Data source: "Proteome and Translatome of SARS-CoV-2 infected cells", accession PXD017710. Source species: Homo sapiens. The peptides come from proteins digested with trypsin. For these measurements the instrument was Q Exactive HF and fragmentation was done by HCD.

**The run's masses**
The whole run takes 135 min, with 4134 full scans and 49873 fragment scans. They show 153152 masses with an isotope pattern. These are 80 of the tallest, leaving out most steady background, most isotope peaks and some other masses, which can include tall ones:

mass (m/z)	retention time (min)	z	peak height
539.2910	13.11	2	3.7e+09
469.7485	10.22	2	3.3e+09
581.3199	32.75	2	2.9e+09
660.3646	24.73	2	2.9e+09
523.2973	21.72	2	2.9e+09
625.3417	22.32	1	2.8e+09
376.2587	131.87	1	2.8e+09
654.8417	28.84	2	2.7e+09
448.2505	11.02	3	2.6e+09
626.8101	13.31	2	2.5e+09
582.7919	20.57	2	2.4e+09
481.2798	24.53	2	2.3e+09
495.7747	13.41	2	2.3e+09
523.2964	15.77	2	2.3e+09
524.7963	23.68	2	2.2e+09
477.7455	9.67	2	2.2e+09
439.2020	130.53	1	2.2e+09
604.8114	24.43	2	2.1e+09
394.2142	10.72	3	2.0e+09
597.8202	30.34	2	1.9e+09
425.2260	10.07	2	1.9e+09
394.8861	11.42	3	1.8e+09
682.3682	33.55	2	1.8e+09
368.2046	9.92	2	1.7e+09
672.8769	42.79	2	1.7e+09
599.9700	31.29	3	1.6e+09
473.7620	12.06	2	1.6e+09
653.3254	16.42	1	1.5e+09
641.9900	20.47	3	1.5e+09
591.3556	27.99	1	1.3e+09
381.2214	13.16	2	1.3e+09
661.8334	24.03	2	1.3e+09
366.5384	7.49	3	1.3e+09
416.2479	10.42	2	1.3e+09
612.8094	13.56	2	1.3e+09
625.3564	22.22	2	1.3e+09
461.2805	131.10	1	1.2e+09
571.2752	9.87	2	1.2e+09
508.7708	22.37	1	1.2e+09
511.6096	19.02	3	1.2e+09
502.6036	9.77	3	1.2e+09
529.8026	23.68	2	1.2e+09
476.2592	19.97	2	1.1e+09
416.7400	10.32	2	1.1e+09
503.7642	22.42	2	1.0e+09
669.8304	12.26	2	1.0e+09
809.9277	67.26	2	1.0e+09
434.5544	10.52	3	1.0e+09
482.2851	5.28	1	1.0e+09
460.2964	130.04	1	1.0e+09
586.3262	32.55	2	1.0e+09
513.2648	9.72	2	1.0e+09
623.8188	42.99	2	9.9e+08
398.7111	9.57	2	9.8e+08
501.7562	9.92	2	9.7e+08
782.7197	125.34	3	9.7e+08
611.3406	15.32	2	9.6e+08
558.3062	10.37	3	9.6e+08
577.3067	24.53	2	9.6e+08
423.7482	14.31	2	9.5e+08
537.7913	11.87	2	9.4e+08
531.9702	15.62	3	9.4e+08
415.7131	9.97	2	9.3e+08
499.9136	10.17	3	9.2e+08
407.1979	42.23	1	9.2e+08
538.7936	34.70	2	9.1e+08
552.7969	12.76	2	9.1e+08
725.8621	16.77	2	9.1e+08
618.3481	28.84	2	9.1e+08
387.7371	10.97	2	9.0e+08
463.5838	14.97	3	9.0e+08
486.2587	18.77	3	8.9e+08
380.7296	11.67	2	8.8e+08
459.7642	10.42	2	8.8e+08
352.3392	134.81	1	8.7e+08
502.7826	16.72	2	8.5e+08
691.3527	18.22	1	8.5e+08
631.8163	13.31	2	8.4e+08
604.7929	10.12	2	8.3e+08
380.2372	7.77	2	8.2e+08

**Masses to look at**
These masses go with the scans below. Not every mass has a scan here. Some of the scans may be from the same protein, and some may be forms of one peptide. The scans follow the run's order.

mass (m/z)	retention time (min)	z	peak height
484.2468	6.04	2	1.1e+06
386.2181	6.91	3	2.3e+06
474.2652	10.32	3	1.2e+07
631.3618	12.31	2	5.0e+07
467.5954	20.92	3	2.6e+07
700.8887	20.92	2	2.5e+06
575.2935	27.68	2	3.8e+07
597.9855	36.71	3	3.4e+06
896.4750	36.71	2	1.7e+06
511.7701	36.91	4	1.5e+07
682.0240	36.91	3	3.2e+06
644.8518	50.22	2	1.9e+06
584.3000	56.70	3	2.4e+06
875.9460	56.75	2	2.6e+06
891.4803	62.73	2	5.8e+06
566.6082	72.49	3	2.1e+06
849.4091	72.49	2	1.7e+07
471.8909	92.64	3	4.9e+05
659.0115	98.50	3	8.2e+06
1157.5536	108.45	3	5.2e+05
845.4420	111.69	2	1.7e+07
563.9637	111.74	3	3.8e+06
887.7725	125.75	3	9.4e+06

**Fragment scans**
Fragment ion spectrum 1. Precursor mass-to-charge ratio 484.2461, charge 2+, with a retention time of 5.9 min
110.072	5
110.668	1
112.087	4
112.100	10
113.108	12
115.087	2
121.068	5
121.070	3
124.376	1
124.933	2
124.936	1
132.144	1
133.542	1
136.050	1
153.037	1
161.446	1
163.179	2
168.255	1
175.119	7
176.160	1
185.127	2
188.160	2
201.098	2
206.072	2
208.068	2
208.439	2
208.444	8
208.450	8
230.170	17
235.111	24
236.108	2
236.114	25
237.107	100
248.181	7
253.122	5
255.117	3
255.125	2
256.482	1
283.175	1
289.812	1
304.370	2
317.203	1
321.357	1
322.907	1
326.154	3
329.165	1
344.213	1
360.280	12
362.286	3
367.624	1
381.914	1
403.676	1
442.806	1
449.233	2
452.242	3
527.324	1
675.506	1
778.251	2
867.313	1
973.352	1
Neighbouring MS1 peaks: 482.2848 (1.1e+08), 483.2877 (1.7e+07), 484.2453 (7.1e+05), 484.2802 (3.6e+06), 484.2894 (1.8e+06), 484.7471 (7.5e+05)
Peaks accounted for: none made
Proposed sequence: no reliable match

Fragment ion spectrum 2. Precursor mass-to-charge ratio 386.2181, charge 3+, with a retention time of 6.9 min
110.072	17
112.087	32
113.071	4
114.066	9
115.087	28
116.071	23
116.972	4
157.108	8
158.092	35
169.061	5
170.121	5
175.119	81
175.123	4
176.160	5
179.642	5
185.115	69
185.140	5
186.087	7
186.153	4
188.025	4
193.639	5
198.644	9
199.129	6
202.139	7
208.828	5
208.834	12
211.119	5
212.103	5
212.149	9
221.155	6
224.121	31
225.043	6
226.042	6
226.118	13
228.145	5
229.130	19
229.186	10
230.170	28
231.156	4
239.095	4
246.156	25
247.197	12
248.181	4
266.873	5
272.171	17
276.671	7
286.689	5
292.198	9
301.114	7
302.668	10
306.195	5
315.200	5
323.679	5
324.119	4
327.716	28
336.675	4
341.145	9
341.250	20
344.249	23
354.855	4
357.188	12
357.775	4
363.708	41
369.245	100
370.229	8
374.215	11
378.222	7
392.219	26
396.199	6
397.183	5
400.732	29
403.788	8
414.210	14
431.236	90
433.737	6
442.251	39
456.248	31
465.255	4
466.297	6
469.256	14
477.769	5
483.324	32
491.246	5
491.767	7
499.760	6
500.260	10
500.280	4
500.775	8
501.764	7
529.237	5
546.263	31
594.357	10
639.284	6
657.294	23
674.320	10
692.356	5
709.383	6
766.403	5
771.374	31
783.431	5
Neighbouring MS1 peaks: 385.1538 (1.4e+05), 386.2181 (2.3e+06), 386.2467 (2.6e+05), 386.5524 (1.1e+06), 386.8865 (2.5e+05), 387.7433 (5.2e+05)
Peaks accounted for:
175.119 y(1)
246.156 y(2)
374.215 y(3)
431.236 y(4)
546.263 y(5)
674.320 y(6)
771.374 y(7)
193.639 b(1)²⁺
483.324 b(2)
306.195 b(3)²⁺
363.708 b(4)²⁺
783.431 b(5)
392.219 b(5)²⁺
456.248 b(6)²⁺
491.767 b(7)²⁺
157.108 y(1)-H2O
158.092 y(1)-NH3
228.145 y(2)-H2O
229.130 y(2)-NH3
357.188 y(3)-NH3
414.210 y(4)-NH3
529.237 y(5)-NH3
657.294 y(6)-NH3
466.297 b(2)-NH3
594.357 b(3)-NH3
709.383 b(4)-NH3
766.403 b(5)-NH3
301.114 int. QDG
341.145 int. PQD
112.087 imm. R-NH3
230.170 tag ion
Proposed sequence: (tmt)-RPQDGQAR
Est. probability: 0.99
Competing matches: none close
Source protein: Monofunctional C1-tetrahydrofolate synthase, mitochondrial (MTHFD1L, Q6UB35)

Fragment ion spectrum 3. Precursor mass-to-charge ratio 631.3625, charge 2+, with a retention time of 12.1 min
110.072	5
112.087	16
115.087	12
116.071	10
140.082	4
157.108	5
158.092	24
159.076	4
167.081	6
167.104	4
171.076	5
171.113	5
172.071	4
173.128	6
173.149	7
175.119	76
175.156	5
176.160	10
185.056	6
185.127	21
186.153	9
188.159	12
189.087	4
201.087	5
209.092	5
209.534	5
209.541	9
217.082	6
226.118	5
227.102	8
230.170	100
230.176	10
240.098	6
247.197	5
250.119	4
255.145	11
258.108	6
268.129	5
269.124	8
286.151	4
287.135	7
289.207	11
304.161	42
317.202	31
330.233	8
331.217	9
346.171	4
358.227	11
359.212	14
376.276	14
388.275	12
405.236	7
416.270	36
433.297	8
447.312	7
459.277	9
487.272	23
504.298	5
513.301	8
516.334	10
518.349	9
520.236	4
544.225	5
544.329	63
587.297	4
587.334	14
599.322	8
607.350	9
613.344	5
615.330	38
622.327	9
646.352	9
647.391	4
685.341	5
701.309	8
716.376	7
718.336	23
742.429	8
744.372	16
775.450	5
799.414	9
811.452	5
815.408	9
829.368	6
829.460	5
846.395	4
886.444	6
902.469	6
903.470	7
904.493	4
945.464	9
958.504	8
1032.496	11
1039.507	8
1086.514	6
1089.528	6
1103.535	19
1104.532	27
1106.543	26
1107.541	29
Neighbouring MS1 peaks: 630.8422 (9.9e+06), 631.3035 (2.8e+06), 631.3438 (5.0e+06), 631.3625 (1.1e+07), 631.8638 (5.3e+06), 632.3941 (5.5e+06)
Peaks accounted for:
376.276 y(1)
447.312 y(2)
518.349 y(3)
647.391 y(4)
775.450 y(5)
904.493 y(6)
358.227 b(1)
487.272 b(2)
615.330 b(3)
744.372 b(4)
815.408 b(5)
886.444 b(6)
330.233 a(1)
459.277 a(2)
587.334 a(3)
716.376 a(4)
230.170 tag ion
Proposed sequence: (tmt)-QEQEAAK(tmt)
Est. probability: 0.90
Competing matches: none close
Source protein: Cysteine--tRNA ligase, cytoplasmic (CARS1, P49589)
Probably mixed in: (tmt)-SVQPTSEER, charge 2, m/z 631.33; its peaks: y(1) 175.119, y(2) 304.161, b(2) 416.270, y(4) 520.236, b(3) 544.329, y(6) 718.336, b(5) 742.429, b(6) 829.460, y(7) 846.395, y(8) 945.464, b(7) 958.504

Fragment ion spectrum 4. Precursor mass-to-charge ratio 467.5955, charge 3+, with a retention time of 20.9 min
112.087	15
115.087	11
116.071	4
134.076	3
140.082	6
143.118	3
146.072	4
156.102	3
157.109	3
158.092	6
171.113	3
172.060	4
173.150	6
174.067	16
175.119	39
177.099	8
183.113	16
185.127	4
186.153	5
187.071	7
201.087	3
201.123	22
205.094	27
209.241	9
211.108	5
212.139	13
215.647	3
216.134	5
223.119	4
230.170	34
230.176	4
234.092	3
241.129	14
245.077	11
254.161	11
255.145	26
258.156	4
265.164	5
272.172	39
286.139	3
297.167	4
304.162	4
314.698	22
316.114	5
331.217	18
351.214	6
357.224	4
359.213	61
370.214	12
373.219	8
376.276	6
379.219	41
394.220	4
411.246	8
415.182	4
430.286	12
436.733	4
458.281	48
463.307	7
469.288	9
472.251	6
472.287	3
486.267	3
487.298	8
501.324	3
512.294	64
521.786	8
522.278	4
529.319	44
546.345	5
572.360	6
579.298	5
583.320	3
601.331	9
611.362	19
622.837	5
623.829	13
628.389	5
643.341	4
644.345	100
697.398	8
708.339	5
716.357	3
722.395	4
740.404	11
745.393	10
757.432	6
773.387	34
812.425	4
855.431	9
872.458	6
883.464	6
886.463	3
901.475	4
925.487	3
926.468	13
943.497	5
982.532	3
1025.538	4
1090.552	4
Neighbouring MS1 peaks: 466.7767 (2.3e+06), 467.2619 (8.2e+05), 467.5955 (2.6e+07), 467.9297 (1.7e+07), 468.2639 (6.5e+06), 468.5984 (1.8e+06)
Peaks accounted for:
175.119 y(1)
272.172 y(2)
265.164 y(4)²⁺
628.389 y(5)
314.698 y(5)²⁺
757.432 y(6)
379.219 y(6)²⁺
436.733 y(7)²⁺
943.497 y(8)
472.251 y(8)²⁺
521.786 y(9)²⁺
359.213 b(1)
458.281 b(2)
529.319 b(3)
644.345 b(4)
773.387 b(5)
872.458 b(6)
157.109 y(1)-H2O
158.092 y(1)-NH3
254.161 y(2)-H2O
255.145 y(2)-NH3
411.246 y(3)-NH3
512.294 y(4)-NH3
611.362 y(5)-NH3
740.404 y(6)-NH3
370.214 y(6)-H2O²⁺
855.431 y(7)-NH3
925.487 y(8)-H2O
926.468 y(8)-NH3
1025.538 y(9)-NH3
331.217 a(1)
430.286 a(2)
501.324 a(3)
745.393 a(5)
143.118 int. VA-CO
171.113 int. VA
183.113 int. VT-H2O
187.071 int. AD
201.123 int. VT
245.077 int. DE
258.156 int. TR
286.139 int. VAD
316.114 int. ADE
357.224 int. VTR
415.182 int. VADE
486.267 int. EVTR
112.087 imm. R-NH3
230.170 tag ion
Proposed sequence: (tmt)-EVADEVTRPR
Est. probability: 0.99
Competing matches: none close
Source protein: DNA replication licensing factor MCM5 (MCM5, P33992)

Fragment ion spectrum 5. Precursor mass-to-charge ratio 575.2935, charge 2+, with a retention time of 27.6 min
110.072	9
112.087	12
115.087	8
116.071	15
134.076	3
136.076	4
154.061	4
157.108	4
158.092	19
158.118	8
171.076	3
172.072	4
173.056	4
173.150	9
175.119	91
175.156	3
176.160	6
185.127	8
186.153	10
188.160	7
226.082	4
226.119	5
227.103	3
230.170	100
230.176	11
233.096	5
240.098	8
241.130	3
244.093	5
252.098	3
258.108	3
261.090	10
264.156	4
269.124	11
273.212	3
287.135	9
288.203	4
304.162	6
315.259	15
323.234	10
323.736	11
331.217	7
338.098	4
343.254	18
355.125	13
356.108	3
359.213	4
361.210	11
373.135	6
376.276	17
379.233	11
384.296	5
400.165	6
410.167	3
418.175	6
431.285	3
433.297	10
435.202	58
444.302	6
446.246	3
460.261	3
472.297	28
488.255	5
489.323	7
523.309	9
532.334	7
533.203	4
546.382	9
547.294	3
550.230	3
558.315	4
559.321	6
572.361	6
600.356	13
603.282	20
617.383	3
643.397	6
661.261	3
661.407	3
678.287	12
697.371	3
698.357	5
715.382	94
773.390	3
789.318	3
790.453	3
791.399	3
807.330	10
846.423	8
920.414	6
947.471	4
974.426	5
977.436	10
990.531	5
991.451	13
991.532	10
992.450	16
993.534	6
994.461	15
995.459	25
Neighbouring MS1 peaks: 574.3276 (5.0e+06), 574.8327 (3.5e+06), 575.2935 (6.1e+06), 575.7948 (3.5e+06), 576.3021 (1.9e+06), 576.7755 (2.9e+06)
Peaks accounted for:
175.119 y(1)
304.162 y(2)
435.202 y(3)
550.230 y(4)
678.287 y(5)
807.330 y(6)
343.254 b(1)
472.297 b(2)
600.356 b(3)
715.382 b(4)
846.423 b(5)
157.108 y(1)-H2O
158.092 y(1)-NH3
287.135 y(2)-NH3
418.175 y(3)-NH3
533.203 y(4)-NH3
661.261 y(5)-NH3
789.318 y(6)-H2O
697.371 b(4)-H2O
698.357 b(4)-NH3
315.259 a(1)
444.302 a(2)
572.361 a(3)
355.125 int. EQD-H2O
373.135 int. EQD
112.087 imm. R-NH3
230.170 tag ion
Proposed sequence: (tmt)-LEQDMER
Est. probability: 0.99
Competing matches: none close
Source protein: Zinc finger CCCH domain-containing protein 15 (ZC3H15, Q8WU90)

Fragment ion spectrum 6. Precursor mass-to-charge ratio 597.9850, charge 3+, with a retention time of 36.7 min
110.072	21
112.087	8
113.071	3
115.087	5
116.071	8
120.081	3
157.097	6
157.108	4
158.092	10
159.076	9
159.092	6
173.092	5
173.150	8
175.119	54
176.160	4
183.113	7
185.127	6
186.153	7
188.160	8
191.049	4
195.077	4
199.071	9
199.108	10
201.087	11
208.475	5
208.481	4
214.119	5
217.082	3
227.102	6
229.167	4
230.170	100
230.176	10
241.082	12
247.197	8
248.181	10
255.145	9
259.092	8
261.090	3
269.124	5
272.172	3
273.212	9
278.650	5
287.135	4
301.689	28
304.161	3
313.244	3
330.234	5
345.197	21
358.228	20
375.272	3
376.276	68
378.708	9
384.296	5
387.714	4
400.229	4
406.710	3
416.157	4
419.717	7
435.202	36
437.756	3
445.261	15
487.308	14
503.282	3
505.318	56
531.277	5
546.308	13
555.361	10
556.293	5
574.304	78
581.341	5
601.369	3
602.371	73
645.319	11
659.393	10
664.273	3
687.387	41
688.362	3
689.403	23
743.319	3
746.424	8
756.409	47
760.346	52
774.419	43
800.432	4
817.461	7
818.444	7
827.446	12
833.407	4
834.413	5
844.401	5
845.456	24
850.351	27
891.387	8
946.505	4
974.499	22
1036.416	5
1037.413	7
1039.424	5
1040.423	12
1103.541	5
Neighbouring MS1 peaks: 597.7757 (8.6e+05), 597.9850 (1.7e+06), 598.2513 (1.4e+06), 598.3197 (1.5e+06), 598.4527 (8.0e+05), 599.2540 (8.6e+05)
Peaks accounted for:
376.276 y(1)
505.318 y(2)
602.371 y(3)
301.689 y(3)²⁺
689.403 y(4)
818.444 y(5)
358.228 b(1)
445.261 b(2)
574.304 b(3)
687.387 b(4)
774.419 b(5)
845.456 b(6)
974.499 b(7)
1103.541 b(8)
487.308 y(2)-H2O
800.432 y(5)-H2O
556.293 b(3)-H2O
756.409 b(5)-H2O
827.446 b(6)-H2O
330.234 a(1)
546.308 a(3)
659.393 a(4)
746.424 a(5)
817.461 a(6)
946.505 a(7)
159.076 int. SA
173.092 int. AE-CO
199.071 int. SE-H2O
199.108 int. PE-CO
201.087 int. AE
217.082 int. SE
227.102 int. PE
241.082 int. EE-H2O
259.092 int. EE
230.170 tag ion
Proposed sequence: (tmt)-QSELSAEESPEK(tmt)
Est. probability: 0.99
Competing matches: none close
Source protein: Coiled-coil domain-containing protein 93 (CCDC93, Q567U6)
Probably mixed in: (tmt)-DWNDMER, charge 2, m/z 597.78; its peaks: y(1) 175.119, y(2) 304.161, y(3) 435.202, b(2) 531.277, b(3) 645.319, y(5) 664.273, b(4) 760.346, y(6) 850.351, b(5) 891.387

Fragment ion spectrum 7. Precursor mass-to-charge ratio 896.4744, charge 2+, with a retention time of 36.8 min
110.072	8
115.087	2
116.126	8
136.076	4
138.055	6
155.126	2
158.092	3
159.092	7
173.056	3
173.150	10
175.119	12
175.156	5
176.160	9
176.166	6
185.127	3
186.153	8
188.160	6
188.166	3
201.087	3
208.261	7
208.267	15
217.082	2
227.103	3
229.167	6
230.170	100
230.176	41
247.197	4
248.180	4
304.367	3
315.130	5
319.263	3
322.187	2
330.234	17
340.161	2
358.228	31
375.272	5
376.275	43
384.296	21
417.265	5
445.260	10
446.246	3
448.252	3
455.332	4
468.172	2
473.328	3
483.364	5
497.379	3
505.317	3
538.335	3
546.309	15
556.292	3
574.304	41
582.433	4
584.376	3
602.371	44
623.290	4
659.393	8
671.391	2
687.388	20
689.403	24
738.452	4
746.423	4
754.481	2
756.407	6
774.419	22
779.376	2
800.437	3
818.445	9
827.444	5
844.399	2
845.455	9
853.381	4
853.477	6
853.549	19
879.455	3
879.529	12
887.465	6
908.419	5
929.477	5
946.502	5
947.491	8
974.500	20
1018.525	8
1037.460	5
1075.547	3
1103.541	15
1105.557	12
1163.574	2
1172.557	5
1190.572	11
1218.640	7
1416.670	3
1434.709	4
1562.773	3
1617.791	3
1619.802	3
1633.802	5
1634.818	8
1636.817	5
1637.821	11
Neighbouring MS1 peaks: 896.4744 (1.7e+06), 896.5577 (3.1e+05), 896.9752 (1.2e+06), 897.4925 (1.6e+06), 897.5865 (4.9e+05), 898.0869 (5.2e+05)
Same neutral mass as scan 6, in a different charge state and at about the same time. The peaks in common include scan 6's b(6), b(7), b(8), y(1), y(2), y(3), y(4) and y(5).
Peaks accounted for:
376.275 y(1)
505.317 y(2)
602.371 y(3)
689.403 y(4)
818.445 y(5)
947.491 y(6)
1018.525 y(7)
1105.557 y(8)
1218.640 y(9)
1434.709 y(11)
358.228 b(1)
445.260 b(2)
574.304 b(3)
687.388 b(4)
774.419 b(5)
845.455 b(6)
974.500 b(7)
1103.541 b(8)
1190.572 b(9)
1416.670 b(11)
671.391 y(4)-H2O
800.437 y(5)-H2O
929.477 y(6)-H2O
556.292 b(3)-H2O
756.407 b(5)-H2O
827.444 b(6)-H2O
1172.557 b(9)-H2O
330.234 a(1)
417.265 a(2)
546.309 a(3)
659.393 a(4)
746.423 a(5)
946.502 a(7)
1075.547 a(8)
887.465 prec-H2O²⁺
201.087 int. AE
217.082 int. SE
227.103 int. PE
230.170 tag ion
Proposed sequence: (tmt)-QSELSAEESPEK(tmt)
Est. probability: 0.99
Competing matches: none close
Source protein: Coiled-coil domain-containing protein 93 (CCDC93, Q567U6)

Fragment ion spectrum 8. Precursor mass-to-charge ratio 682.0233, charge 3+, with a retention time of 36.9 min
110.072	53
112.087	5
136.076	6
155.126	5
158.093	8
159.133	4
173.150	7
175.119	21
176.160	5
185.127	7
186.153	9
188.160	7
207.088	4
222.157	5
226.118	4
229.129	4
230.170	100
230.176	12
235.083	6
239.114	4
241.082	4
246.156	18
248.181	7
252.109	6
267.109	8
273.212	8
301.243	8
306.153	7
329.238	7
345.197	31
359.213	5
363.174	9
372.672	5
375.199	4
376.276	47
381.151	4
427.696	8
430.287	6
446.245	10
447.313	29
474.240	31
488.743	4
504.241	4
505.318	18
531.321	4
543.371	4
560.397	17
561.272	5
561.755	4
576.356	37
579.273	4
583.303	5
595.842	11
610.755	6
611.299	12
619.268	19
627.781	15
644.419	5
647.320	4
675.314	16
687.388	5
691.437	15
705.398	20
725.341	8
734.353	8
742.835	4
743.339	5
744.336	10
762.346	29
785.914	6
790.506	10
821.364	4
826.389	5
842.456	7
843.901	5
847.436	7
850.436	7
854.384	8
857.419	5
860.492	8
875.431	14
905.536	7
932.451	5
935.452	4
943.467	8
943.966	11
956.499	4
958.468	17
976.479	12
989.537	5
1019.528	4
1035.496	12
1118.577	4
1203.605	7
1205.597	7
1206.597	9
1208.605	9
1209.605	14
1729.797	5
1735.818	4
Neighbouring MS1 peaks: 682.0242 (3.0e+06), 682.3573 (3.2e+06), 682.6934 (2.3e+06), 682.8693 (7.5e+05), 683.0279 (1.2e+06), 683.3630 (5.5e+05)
Peaks accounted for:
376.276 y(1)
447.313 y(2)
560.397 y(3)
691.437 y(4)
790.506 y(5)
905.536 y(6)
531.321 y(7)²⁺
595.842 y(8)²⁺
785.914 y(11)²⁺
850.436 y(12)²⁺
345.197 b(1)
474.240 b(2)
611.299 b(3)
306.153 b(3)²⁺
725.341 b(4)
363.174 b(4)²⁺
854.384 b(5)
427.696 b(5)²⁺
627.781 b(8)²⁺
742.835 b(10)²⁺
430.287 y(2)-NH3
543.371 y(3)-NH3
561.755 b(7)-NH3²⁺
619.268 b(8)-NH3²⁺
826.389 b(12)-NH3²⁺
446.245 a(2)
583.303 a(3)
381.151 int. EHN
110.072 imm. H
112.087 imm. R-NH3
230.170 tag ion
743.339 b(10)²⁺+i
Proposed sequence: (tmt)-DEHNEERDVMLAK(tmt)
Est. probability: 0.99
Competing matches: none close
Source protein: DNA replication licensing factor MCM5 (MCM5, P33992)

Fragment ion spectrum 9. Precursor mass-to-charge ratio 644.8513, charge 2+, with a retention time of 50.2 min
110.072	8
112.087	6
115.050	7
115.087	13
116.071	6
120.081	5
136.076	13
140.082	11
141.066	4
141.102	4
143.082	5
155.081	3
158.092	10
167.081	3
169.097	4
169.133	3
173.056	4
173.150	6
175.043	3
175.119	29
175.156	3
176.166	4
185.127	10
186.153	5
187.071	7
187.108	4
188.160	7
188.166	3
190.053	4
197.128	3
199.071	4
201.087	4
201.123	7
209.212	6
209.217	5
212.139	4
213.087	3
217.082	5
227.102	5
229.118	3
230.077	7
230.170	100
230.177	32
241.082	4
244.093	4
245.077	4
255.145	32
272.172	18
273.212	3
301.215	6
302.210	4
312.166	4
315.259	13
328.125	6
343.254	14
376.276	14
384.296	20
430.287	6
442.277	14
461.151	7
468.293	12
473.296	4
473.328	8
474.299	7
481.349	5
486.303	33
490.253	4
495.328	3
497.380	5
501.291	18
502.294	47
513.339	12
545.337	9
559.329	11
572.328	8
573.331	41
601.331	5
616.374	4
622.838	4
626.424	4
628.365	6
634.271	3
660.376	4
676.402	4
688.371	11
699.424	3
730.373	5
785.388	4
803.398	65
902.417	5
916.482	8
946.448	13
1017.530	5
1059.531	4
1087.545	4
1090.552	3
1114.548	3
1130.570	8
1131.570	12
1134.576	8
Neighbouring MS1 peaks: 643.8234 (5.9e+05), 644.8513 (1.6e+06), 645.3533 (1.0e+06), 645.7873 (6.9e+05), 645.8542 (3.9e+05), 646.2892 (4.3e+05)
Peaks accounted for:
175.119 y(1)
272.172 y(2)
486.303 y(4)
601.331 y(5)
730.373 y(6)
946.448 y(8)
343.254 b(1)
430.287 b(2)
559.329 b(3)
688.371 b(4)
803.398 b(5)
916.482 b(6)
1017.530 b(7)
158.092 y(1)-NH3
255.145 y(2)-NH3
468.293 y(4)-H2O
785.388 b(5)-H2O
315.259 a(1)
660.376 a(4)
461.151 int. SEED
112.087 imm. R-NH3
230.170 tag ion
Proposed sequence: (tmt)-ISEEDLTPR
Est. probability: 0.99
Competing matches: none close
Source protein: Protein FAM13A (FAM13A, O94988)

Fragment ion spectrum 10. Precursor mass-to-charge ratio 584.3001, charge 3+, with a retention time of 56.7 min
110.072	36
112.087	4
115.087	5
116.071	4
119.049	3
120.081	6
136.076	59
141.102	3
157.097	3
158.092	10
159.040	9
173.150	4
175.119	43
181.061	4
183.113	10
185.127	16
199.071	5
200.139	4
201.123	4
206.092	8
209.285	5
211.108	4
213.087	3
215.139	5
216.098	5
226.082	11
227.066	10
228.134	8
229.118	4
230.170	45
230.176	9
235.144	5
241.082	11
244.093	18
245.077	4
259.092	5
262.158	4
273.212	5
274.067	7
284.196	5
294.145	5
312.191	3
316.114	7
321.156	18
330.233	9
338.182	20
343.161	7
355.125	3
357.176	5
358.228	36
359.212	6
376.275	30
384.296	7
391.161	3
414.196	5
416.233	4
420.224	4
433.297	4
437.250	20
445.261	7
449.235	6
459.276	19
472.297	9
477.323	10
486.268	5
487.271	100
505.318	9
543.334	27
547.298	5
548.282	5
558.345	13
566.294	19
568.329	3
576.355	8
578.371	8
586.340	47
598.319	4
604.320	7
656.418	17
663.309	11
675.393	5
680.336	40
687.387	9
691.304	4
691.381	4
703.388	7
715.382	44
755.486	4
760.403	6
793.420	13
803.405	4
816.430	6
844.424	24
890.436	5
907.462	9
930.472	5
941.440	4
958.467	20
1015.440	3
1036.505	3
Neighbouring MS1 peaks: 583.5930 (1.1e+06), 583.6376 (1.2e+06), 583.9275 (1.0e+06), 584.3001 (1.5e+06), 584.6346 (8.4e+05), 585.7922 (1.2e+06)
Peaks accounted for:
175.119 y(1)
338.182 y(2)
437.250 y(3)
566.294 y(4)
680.336 y(5)
793.420 y(6)
907.462 y(7)
1036.505 y(8)
358.228 b(1)
487.271 b(2)
586.340 b(3)
715.382 b(4)
844.424 b(5)
958.467 b(6)
158.092 y(1)-NH3
321.156 y(2)-NH3
420.224 y(3)-NH3
548.282 y(4)-H2O
663.309 y(5)-NH3
890.436 y(7)-NH3
568.329 b(3)-H2O
941.440 b(6)-NH3
330.233 a(1)
459.276 a(2)
558.345 a(3)
687.387 a(4)
816.430 a(5)
930.472 a(6)
200.139 int. NL-CO
201.123 int. EV-CO
211.108 int. EV-H2O
216.098 int. EN-CO
226.082 int. EN-H2O
228.134 int. NL
229.118 int. EV
241.082 int. EE-H2O
244.093 int. EN
259.092 int. EE
343.161 int. NEV
357.176 int. ENL
112.087 imm. R-NH3
136.076 imm. Y
230.170 tag ion
Proposed sequence: (tmt)-QEVEENLNEVYR
Est. probability: 0.99
Competing matches: none close
Source protein: Integrin beta-4 (ITGB4, P16144)

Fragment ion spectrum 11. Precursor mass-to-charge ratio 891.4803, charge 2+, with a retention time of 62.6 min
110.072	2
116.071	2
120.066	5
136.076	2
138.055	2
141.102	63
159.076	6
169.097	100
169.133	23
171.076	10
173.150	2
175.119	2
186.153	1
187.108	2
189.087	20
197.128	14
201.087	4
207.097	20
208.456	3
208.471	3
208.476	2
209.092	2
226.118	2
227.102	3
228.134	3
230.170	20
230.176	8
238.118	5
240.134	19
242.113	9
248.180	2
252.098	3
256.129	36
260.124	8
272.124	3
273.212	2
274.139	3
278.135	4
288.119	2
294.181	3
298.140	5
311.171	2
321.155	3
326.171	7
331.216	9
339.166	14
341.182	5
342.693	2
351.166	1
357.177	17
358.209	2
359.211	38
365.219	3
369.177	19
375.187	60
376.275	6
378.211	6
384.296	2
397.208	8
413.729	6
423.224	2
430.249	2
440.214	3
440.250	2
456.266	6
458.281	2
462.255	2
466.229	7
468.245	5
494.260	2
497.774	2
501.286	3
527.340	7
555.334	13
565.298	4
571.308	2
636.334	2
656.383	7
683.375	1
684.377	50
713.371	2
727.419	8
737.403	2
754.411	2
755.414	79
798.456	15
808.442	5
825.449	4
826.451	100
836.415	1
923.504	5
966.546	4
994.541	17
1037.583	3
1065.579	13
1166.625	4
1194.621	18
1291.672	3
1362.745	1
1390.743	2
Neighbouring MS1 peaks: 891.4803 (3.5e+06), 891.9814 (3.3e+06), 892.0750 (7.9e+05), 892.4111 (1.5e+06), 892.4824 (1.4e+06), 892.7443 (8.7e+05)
Peaks accounted for: none made
Proposed sequence: unassigned

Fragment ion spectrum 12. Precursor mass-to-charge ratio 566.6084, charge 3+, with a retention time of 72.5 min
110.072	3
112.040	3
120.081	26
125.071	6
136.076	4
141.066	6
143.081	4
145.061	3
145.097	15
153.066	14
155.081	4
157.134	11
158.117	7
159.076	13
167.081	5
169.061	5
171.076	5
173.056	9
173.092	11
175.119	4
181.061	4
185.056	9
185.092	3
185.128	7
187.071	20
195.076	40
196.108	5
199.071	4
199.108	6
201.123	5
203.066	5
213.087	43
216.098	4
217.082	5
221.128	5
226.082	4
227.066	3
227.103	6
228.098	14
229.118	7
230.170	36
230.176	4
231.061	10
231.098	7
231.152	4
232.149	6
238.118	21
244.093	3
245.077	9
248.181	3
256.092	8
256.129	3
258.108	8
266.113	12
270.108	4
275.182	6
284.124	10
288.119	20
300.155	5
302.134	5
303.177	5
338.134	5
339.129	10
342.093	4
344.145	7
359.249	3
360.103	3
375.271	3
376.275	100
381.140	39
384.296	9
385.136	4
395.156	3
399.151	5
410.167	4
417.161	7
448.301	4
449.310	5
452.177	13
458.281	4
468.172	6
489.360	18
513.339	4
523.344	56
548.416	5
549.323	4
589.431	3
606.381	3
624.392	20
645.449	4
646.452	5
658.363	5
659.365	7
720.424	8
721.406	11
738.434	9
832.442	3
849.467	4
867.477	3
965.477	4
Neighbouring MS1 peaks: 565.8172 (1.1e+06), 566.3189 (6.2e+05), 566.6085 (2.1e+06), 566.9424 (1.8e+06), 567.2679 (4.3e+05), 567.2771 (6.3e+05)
Peaks accounted for:
376.275 y(1)
523.344 y(2)
624.392 y(3)
738.434 y(4)
867.477 y(5)
231.098 b(2)
302.134 b(3)
417.161 b(4)
359.249 y(1)-NH3
606.381 y(3)-H2O
720.424 y(4)-H2O
721.406 y(4)-NH3
849.467 y(5)-H2O
965.477 y(6)-NH3
213.087 b(2)-H2O
284.124 b(3)-H2O
399.151 b(4)-H2O
258.108 int. ADA
270.108 int. TAD-H2O
288.119 int. TAD
300.155 int. DAL
342.093 int. DDE-H2O
344.145 int. LDD
360.103 int. DDE
120.081 imm. F
230.170 tag ion
Proposed sequence: (ac)-STADALDDENTFK(tmt)
Est. probability: 0.99
Competing matches: none close
Source protein: Double-strand break repair protein MRE11 (MRE11, P49959)

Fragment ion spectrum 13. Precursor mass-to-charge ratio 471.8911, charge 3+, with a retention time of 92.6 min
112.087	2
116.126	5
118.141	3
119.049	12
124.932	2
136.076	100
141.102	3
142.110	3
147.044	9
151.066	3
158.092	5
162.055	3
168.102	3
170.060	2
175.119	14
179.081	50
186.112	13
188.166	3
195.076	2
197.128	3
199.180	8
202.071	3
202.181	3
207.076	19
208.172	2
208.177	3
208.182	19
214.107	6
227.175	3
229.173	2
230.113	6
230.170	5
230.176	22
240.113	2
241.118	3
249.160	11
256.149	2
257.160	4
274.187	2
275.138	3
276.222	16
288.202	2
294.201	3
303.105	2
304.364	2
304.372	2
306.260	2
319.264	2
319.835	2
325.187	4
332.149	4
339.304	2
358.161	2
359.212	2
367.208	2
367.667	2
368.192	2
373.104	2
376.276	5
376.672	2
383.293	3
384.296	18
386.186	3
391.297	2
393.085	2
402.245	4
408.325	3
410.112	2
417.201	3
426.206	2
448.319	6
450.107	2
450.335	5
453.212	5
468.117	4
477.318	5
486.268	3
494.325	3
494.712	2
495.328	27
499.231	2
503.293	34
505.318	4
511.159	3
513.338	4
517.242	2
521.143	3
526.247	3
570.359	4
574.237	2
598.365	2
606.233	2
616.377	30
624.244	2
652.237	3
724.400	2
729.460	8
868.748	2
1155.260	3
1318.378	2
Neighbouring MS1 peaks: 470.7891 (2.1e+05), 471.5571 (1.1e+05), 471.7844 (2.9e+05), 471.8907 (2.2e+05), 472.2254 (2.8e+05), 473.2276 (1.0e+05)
Peaks accounted for: none made
Proposed sequence: no peptide assigned

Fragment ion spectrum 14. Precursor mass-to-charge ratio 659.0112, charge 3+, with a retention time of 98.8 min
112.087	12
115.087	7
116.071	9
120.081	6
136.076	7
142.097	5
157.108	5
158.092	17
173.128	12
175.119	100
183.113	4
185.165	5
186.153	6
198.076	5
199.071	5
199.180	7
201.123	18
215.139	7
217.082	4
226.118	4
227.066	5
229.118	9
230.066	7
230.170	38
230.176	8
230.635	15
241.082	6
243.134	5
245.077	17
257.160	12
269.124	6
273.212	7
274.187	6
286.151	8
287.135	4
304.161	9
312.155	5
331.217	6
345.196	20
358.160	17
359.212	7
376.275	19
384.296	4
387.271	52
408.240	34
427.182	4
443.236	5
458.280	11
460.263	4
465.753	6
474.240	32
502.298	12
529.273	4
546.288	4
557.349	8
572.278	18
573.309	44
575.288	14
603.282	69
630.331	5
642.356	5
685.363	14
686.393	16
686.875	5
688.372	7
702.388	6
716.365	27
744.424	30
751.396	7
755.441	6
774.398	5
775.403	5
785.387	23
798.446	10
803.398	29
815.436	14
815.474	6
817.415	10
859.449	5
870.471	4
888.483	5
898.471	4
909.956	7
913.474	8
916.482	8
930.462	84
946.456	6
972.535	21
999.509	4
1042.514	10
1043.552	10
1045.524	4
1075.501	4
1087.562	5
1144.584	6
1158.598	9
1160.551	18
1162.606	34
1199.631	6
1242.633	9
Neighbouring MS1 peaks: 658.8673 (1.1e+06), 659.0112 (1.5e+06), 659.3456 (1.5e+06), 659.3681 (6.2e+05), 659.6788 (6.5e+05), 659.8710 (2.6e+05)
Peaks accounted for:
175.119 y(1)
304.161 y(2)
460.263 y(3)
230.635 y(3)²⁺
702.388 y(5)
815.474 y(6)
408.240 y(6)²⁺
465.753 y(7)²⁺
630.331 y(10)²⁺
686.875 y(11)²⁺
751.396 y(12)²⁺
359.212 b(1)
474.240 b(2)
603.282 b(3)
716.365 b(4)
803.398 b(5)
916.482 b(6)
1045.524 b(7)
1160.551 b(8)
157.108 y(1)-H2O
158.092 y(1)-NH3
286.151 y(2)-H2O
287.135 y(2)-NH3
443.236 y(3)-NH3
572.278 y(4)-NH3
685.363 y(5)-NH3
798.446 y(6)-NH3
913.474 y(7)-NH3
1042.514 y(8)-NH3
1242.633 y(10)-NH3
785.387 b(5)-H2O
898.471 b(6)-H2O
331.217 a(1)
575.288 a(3)
688.372 a(4)
775.403 a(5)
888.483 a(6)
173.128 int. IS-CO
183.113 int. IS-H2O
201.123 int. IS
215.139 int. EI-CO
217.082 int. DE-CO
227.066 int. DE-H2O
229.118 int. DL
243.134 int. EI
245.077 int. DE
358.160 int. DEI
112.087 imm. R-NH3
230.170 tag ion
Proposed sequence: (tmt)-EDEISLEDLIERER
Est. probability: 0.99
Competing matches: none close
Source protein: Zinc finger CCCH domain-containing protein 15 (ZC3H15, Q8WU90)

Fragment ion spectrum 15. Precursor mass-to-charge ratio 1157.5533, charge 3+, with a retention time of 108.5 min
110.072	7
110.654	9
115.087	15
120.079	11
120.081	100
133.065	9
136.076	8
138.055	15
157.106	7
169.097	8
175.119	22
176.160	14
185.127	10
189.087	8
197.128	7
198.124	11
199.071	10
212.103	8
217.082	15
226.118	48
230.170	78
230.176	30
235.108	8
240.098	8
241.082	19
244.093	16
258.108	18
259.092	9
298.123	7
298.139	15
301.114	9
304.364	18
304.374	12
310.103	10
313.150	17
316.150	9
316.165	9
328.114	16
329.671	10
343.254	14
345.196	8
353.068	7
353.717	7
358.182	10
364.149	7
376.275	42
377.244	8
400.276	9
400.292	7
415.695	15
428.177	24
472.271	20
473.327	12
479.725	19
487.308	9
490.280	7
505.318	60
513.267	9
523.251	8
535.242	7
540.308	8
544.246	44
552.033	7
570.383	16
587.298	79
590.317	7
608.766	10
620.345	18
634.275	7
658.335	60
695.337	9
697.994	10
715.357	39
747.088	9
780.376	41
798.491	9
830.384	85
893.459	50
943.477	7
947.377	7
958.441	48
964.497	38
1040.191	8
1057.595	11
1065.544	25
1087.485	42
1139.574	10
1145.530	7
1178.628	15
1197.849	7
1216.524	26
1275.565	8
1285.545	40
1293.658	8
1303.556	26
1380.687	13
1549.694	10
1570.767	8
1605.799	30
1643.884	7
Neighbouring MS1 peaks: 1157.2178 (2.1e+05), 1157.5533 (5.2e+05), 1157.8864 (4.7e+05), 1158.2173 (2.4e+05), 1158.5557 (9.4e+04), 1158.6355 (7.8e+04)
Peaks accounted for:
376.275 y(1)
505.318 y(2)
620.345 y(3)
780.376 y(4)
893.459 y(5)
964.497 y(6)
1065.544 y(7)
1178.628 y(8)
1293.658 y(9)
1380.687 y(10)
1605.799 y(12)
472.271 b(2)
587.298 b(3)
658.335 b(4)
715.357 b(5)
830.384 b(6)
958.441 b(7)
1087.485 b(8)
1216.524 b(9)
1303.556 b(10)
1549.694 b(12)
487.308 y(2)-H2O
1285.545 b(10)-H2O
1275.565 a(10)
185.127 int. AL
189.087 int. ES-CO
197.128 int. VP
198.124 int. PQ-CO
199.071 int. ES-H2O
217.082 int. ES
226.118 int. PQ
235.108 int. SF
240.098 int. QE-H2O
241.082 int. EE-H2O
244.093 int. QD
258.108 int. QE
259.092 int. EE
298.139 int. VSE-H2O
301.114 int. GDQ
313.150 int. PQS
316.150 int. VSE
364.149 int. ESF
428.177 int. PQSD
120.081 imm. F
230.170 tag ion
Proposed sequence: (tmt)-NQDAGDQEESFVSEVPQSDLTALC(cam)DEK(tmt) picked at isotope +1
Est. probability: 0.99
Competing matches: none close
Source protein: Protein FAM13A (FAM13A, O94988)

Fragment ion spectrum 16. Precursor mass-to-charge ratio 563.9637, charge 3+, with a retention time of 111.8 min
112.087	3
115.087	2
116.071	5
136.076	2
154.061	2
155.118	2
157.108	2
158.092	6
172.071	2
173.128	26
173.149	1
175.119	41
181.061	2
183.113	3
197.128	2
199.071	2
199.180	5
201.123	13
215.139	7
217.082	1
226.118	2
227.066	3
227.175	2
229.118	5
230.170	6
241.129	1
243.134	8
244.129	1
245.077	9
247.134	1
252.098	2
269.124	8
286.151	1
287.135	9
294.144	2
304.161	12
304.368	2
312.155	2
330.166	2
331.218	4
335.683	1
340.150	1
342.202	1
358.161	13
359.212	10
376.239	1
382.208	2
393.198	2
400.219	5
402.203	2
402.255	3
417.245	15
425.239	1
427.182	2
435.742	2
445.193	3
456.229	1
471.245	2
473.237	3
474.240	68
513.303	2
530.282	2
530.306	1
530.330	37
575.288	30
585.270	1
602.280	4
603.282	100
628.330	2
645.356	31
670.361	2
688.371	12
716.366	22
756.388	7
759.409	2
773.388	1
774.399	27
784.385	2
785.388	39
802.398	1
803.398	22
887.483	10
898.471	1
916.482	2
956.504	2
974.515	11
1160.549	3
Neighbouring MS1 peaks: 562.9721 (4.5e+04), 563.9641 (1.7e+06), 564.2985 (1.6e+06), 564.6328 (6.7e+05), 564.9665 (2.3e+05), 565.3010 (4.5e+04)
Compared with scan 14, this peptide measures about 285.14 Da lighter. Shared peaks include that scan's b(2), b(3), b(4), b(5), b(6), b(8), y(1) and y(2). Shifted by that mass: that scan's y(5) to 417.245 (y(3) here), y(6) to 530.330 (y(4) here).
Peaks accounted for:
175.119 y(1)
304.161 y(2)
417.245 y(3)
530.330 y(4)
645.356 y(5)
774.399 y(6)
887.483 y(7)
974.515 y(8)
359.212 b(1)
474.240 b(2)
603.282 b(3)
716.366 b(4)
803.398 b(5)
916.482 b(6)
1160.549 b(8)
157.108 y(1)-H2O
158.092 y(1)-NH3
286.151 y(2)-H2O
287.135 y(2)-NH3
400.219 y(3)-NH3
513.303 y(4)-NH3
628.330 y(5)-NH3
756.388 y(6)-H2O
956.504 y(8)-H2O
456.229 b(2)-H2O
585.270 b(3)-H2O
785.388 b(5)-H2O
898.471 b(6)-H2O
331.218 a(1)
575.288 a(3)
688.371 a(4)
173.128 int. IS-CO
183.113 int. IS-H2O
199.180 int. LI-CO
201.123 int. IS
215.139 int. EI-CO
217.082 int. DE-CO
227.066 int. DE-H2O
227.175 int. LI
229.118 int. DL
243.134 int. EI
245.077 int. DE
312.155 int. EIS-H2O
330.166 int. EIS
340.150 int. DEI-H2O
342.202 int. DLI
358.161 int. DEI
445.193 int. DEIS
471.245 int. LEDL
112.087 imm. R-NH3
230.170 tag ion
Proposed sequence: (tmt)-EDEISLEDLIER
Est. probability: 0.99
Competing matches: none close
Source protein: Zinc finger CCCH domain-containing protein 15 (ZC3H15, Q8WU90)

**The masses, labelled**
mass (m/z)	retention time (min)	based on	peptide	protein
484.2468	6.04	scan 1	no label	-
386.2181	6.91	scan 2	(tmt)-RPQDGQAR	MTHFD1L
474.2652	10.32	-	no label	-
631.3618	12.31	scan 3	(tmt)-QEQEAAK(tmt)	CARS1
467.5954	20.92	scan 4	(tmt)-EVADEVTRPR	MCM5
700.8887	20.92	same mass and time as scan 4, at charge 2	(tmt)-EVADEVTRPR	MCM5
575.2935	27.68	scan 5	(tmt)-LEQDMER	ZC3H15
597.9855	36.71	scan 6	(tmt)-QSELSAEESPEK(tmt)	CCDC93
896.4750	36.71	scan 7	(tmt)-QSELSAEESPEK(tmt)	CCDC93
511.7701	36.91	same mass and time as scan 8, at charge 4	(tmt)-DEHNEERDVMLAK(tmt)	MCM5
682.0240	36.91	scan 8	(tmt)-DEHNEERDVMLAK(tmt)	MCM5
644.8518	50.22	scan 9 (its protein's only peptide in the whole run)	(tmt)-ISEEDLTPR	FAM13A (rests on one peptide)
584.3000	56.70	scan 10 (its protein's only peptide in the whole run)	(tmt)-QEVEENLNEVYR	ITGB4 (rests on one peptide)
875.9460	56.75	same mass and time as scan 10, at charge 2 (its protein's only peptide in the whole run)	(tmt)-QEVEENLNEVYR	ITGB4 (rests on one peptide)
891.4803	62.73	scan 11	no label	-
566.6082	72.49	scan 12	(ac)-STADALDDENTFK(tmt)	MRE11
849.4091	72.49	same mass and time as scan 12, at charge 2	(ac)-STADALDDENTFK(tmt)	MRE11
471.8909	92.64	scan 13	no label	-
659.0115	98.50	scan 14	(tmt)-EDEISLEDLIERER	ZC3H15
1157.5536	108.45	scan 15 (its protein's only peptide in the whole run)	(tmt)-NQDAGDQEESFVSEVPQSDLTALC(cam)DEK(tmt) picked at isotope +1	FAM13A (rests on one peptide)
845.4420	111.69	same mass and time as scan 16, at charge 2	(tmt)-EDEISLEDLIER	ZC3H15
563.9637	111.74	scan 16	(tmt)-EDEISLEDLIER	ZC3H15
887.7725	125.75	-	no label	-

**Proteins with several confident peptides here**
- Scans 4 and 8: 2 peptides of DNA replication licensing factor MCM5 (MCM5, P33992). These scans cover residues 105-114 and 522-534 of its 734 residues.
- Scans 5, 14 and 16: 3 peptides of Zinc finger CCCH domain-containing protein 15 (ZC3H15, Q8WU90). These scans cover residues 227-240 and 270-276 of its 426 residues.
- Scans 9 and 15: 2 peptides of Protein FAM13A (FAM13A, O94988). These scans cover residues 546-572 and 726-734 of its 1023 residues.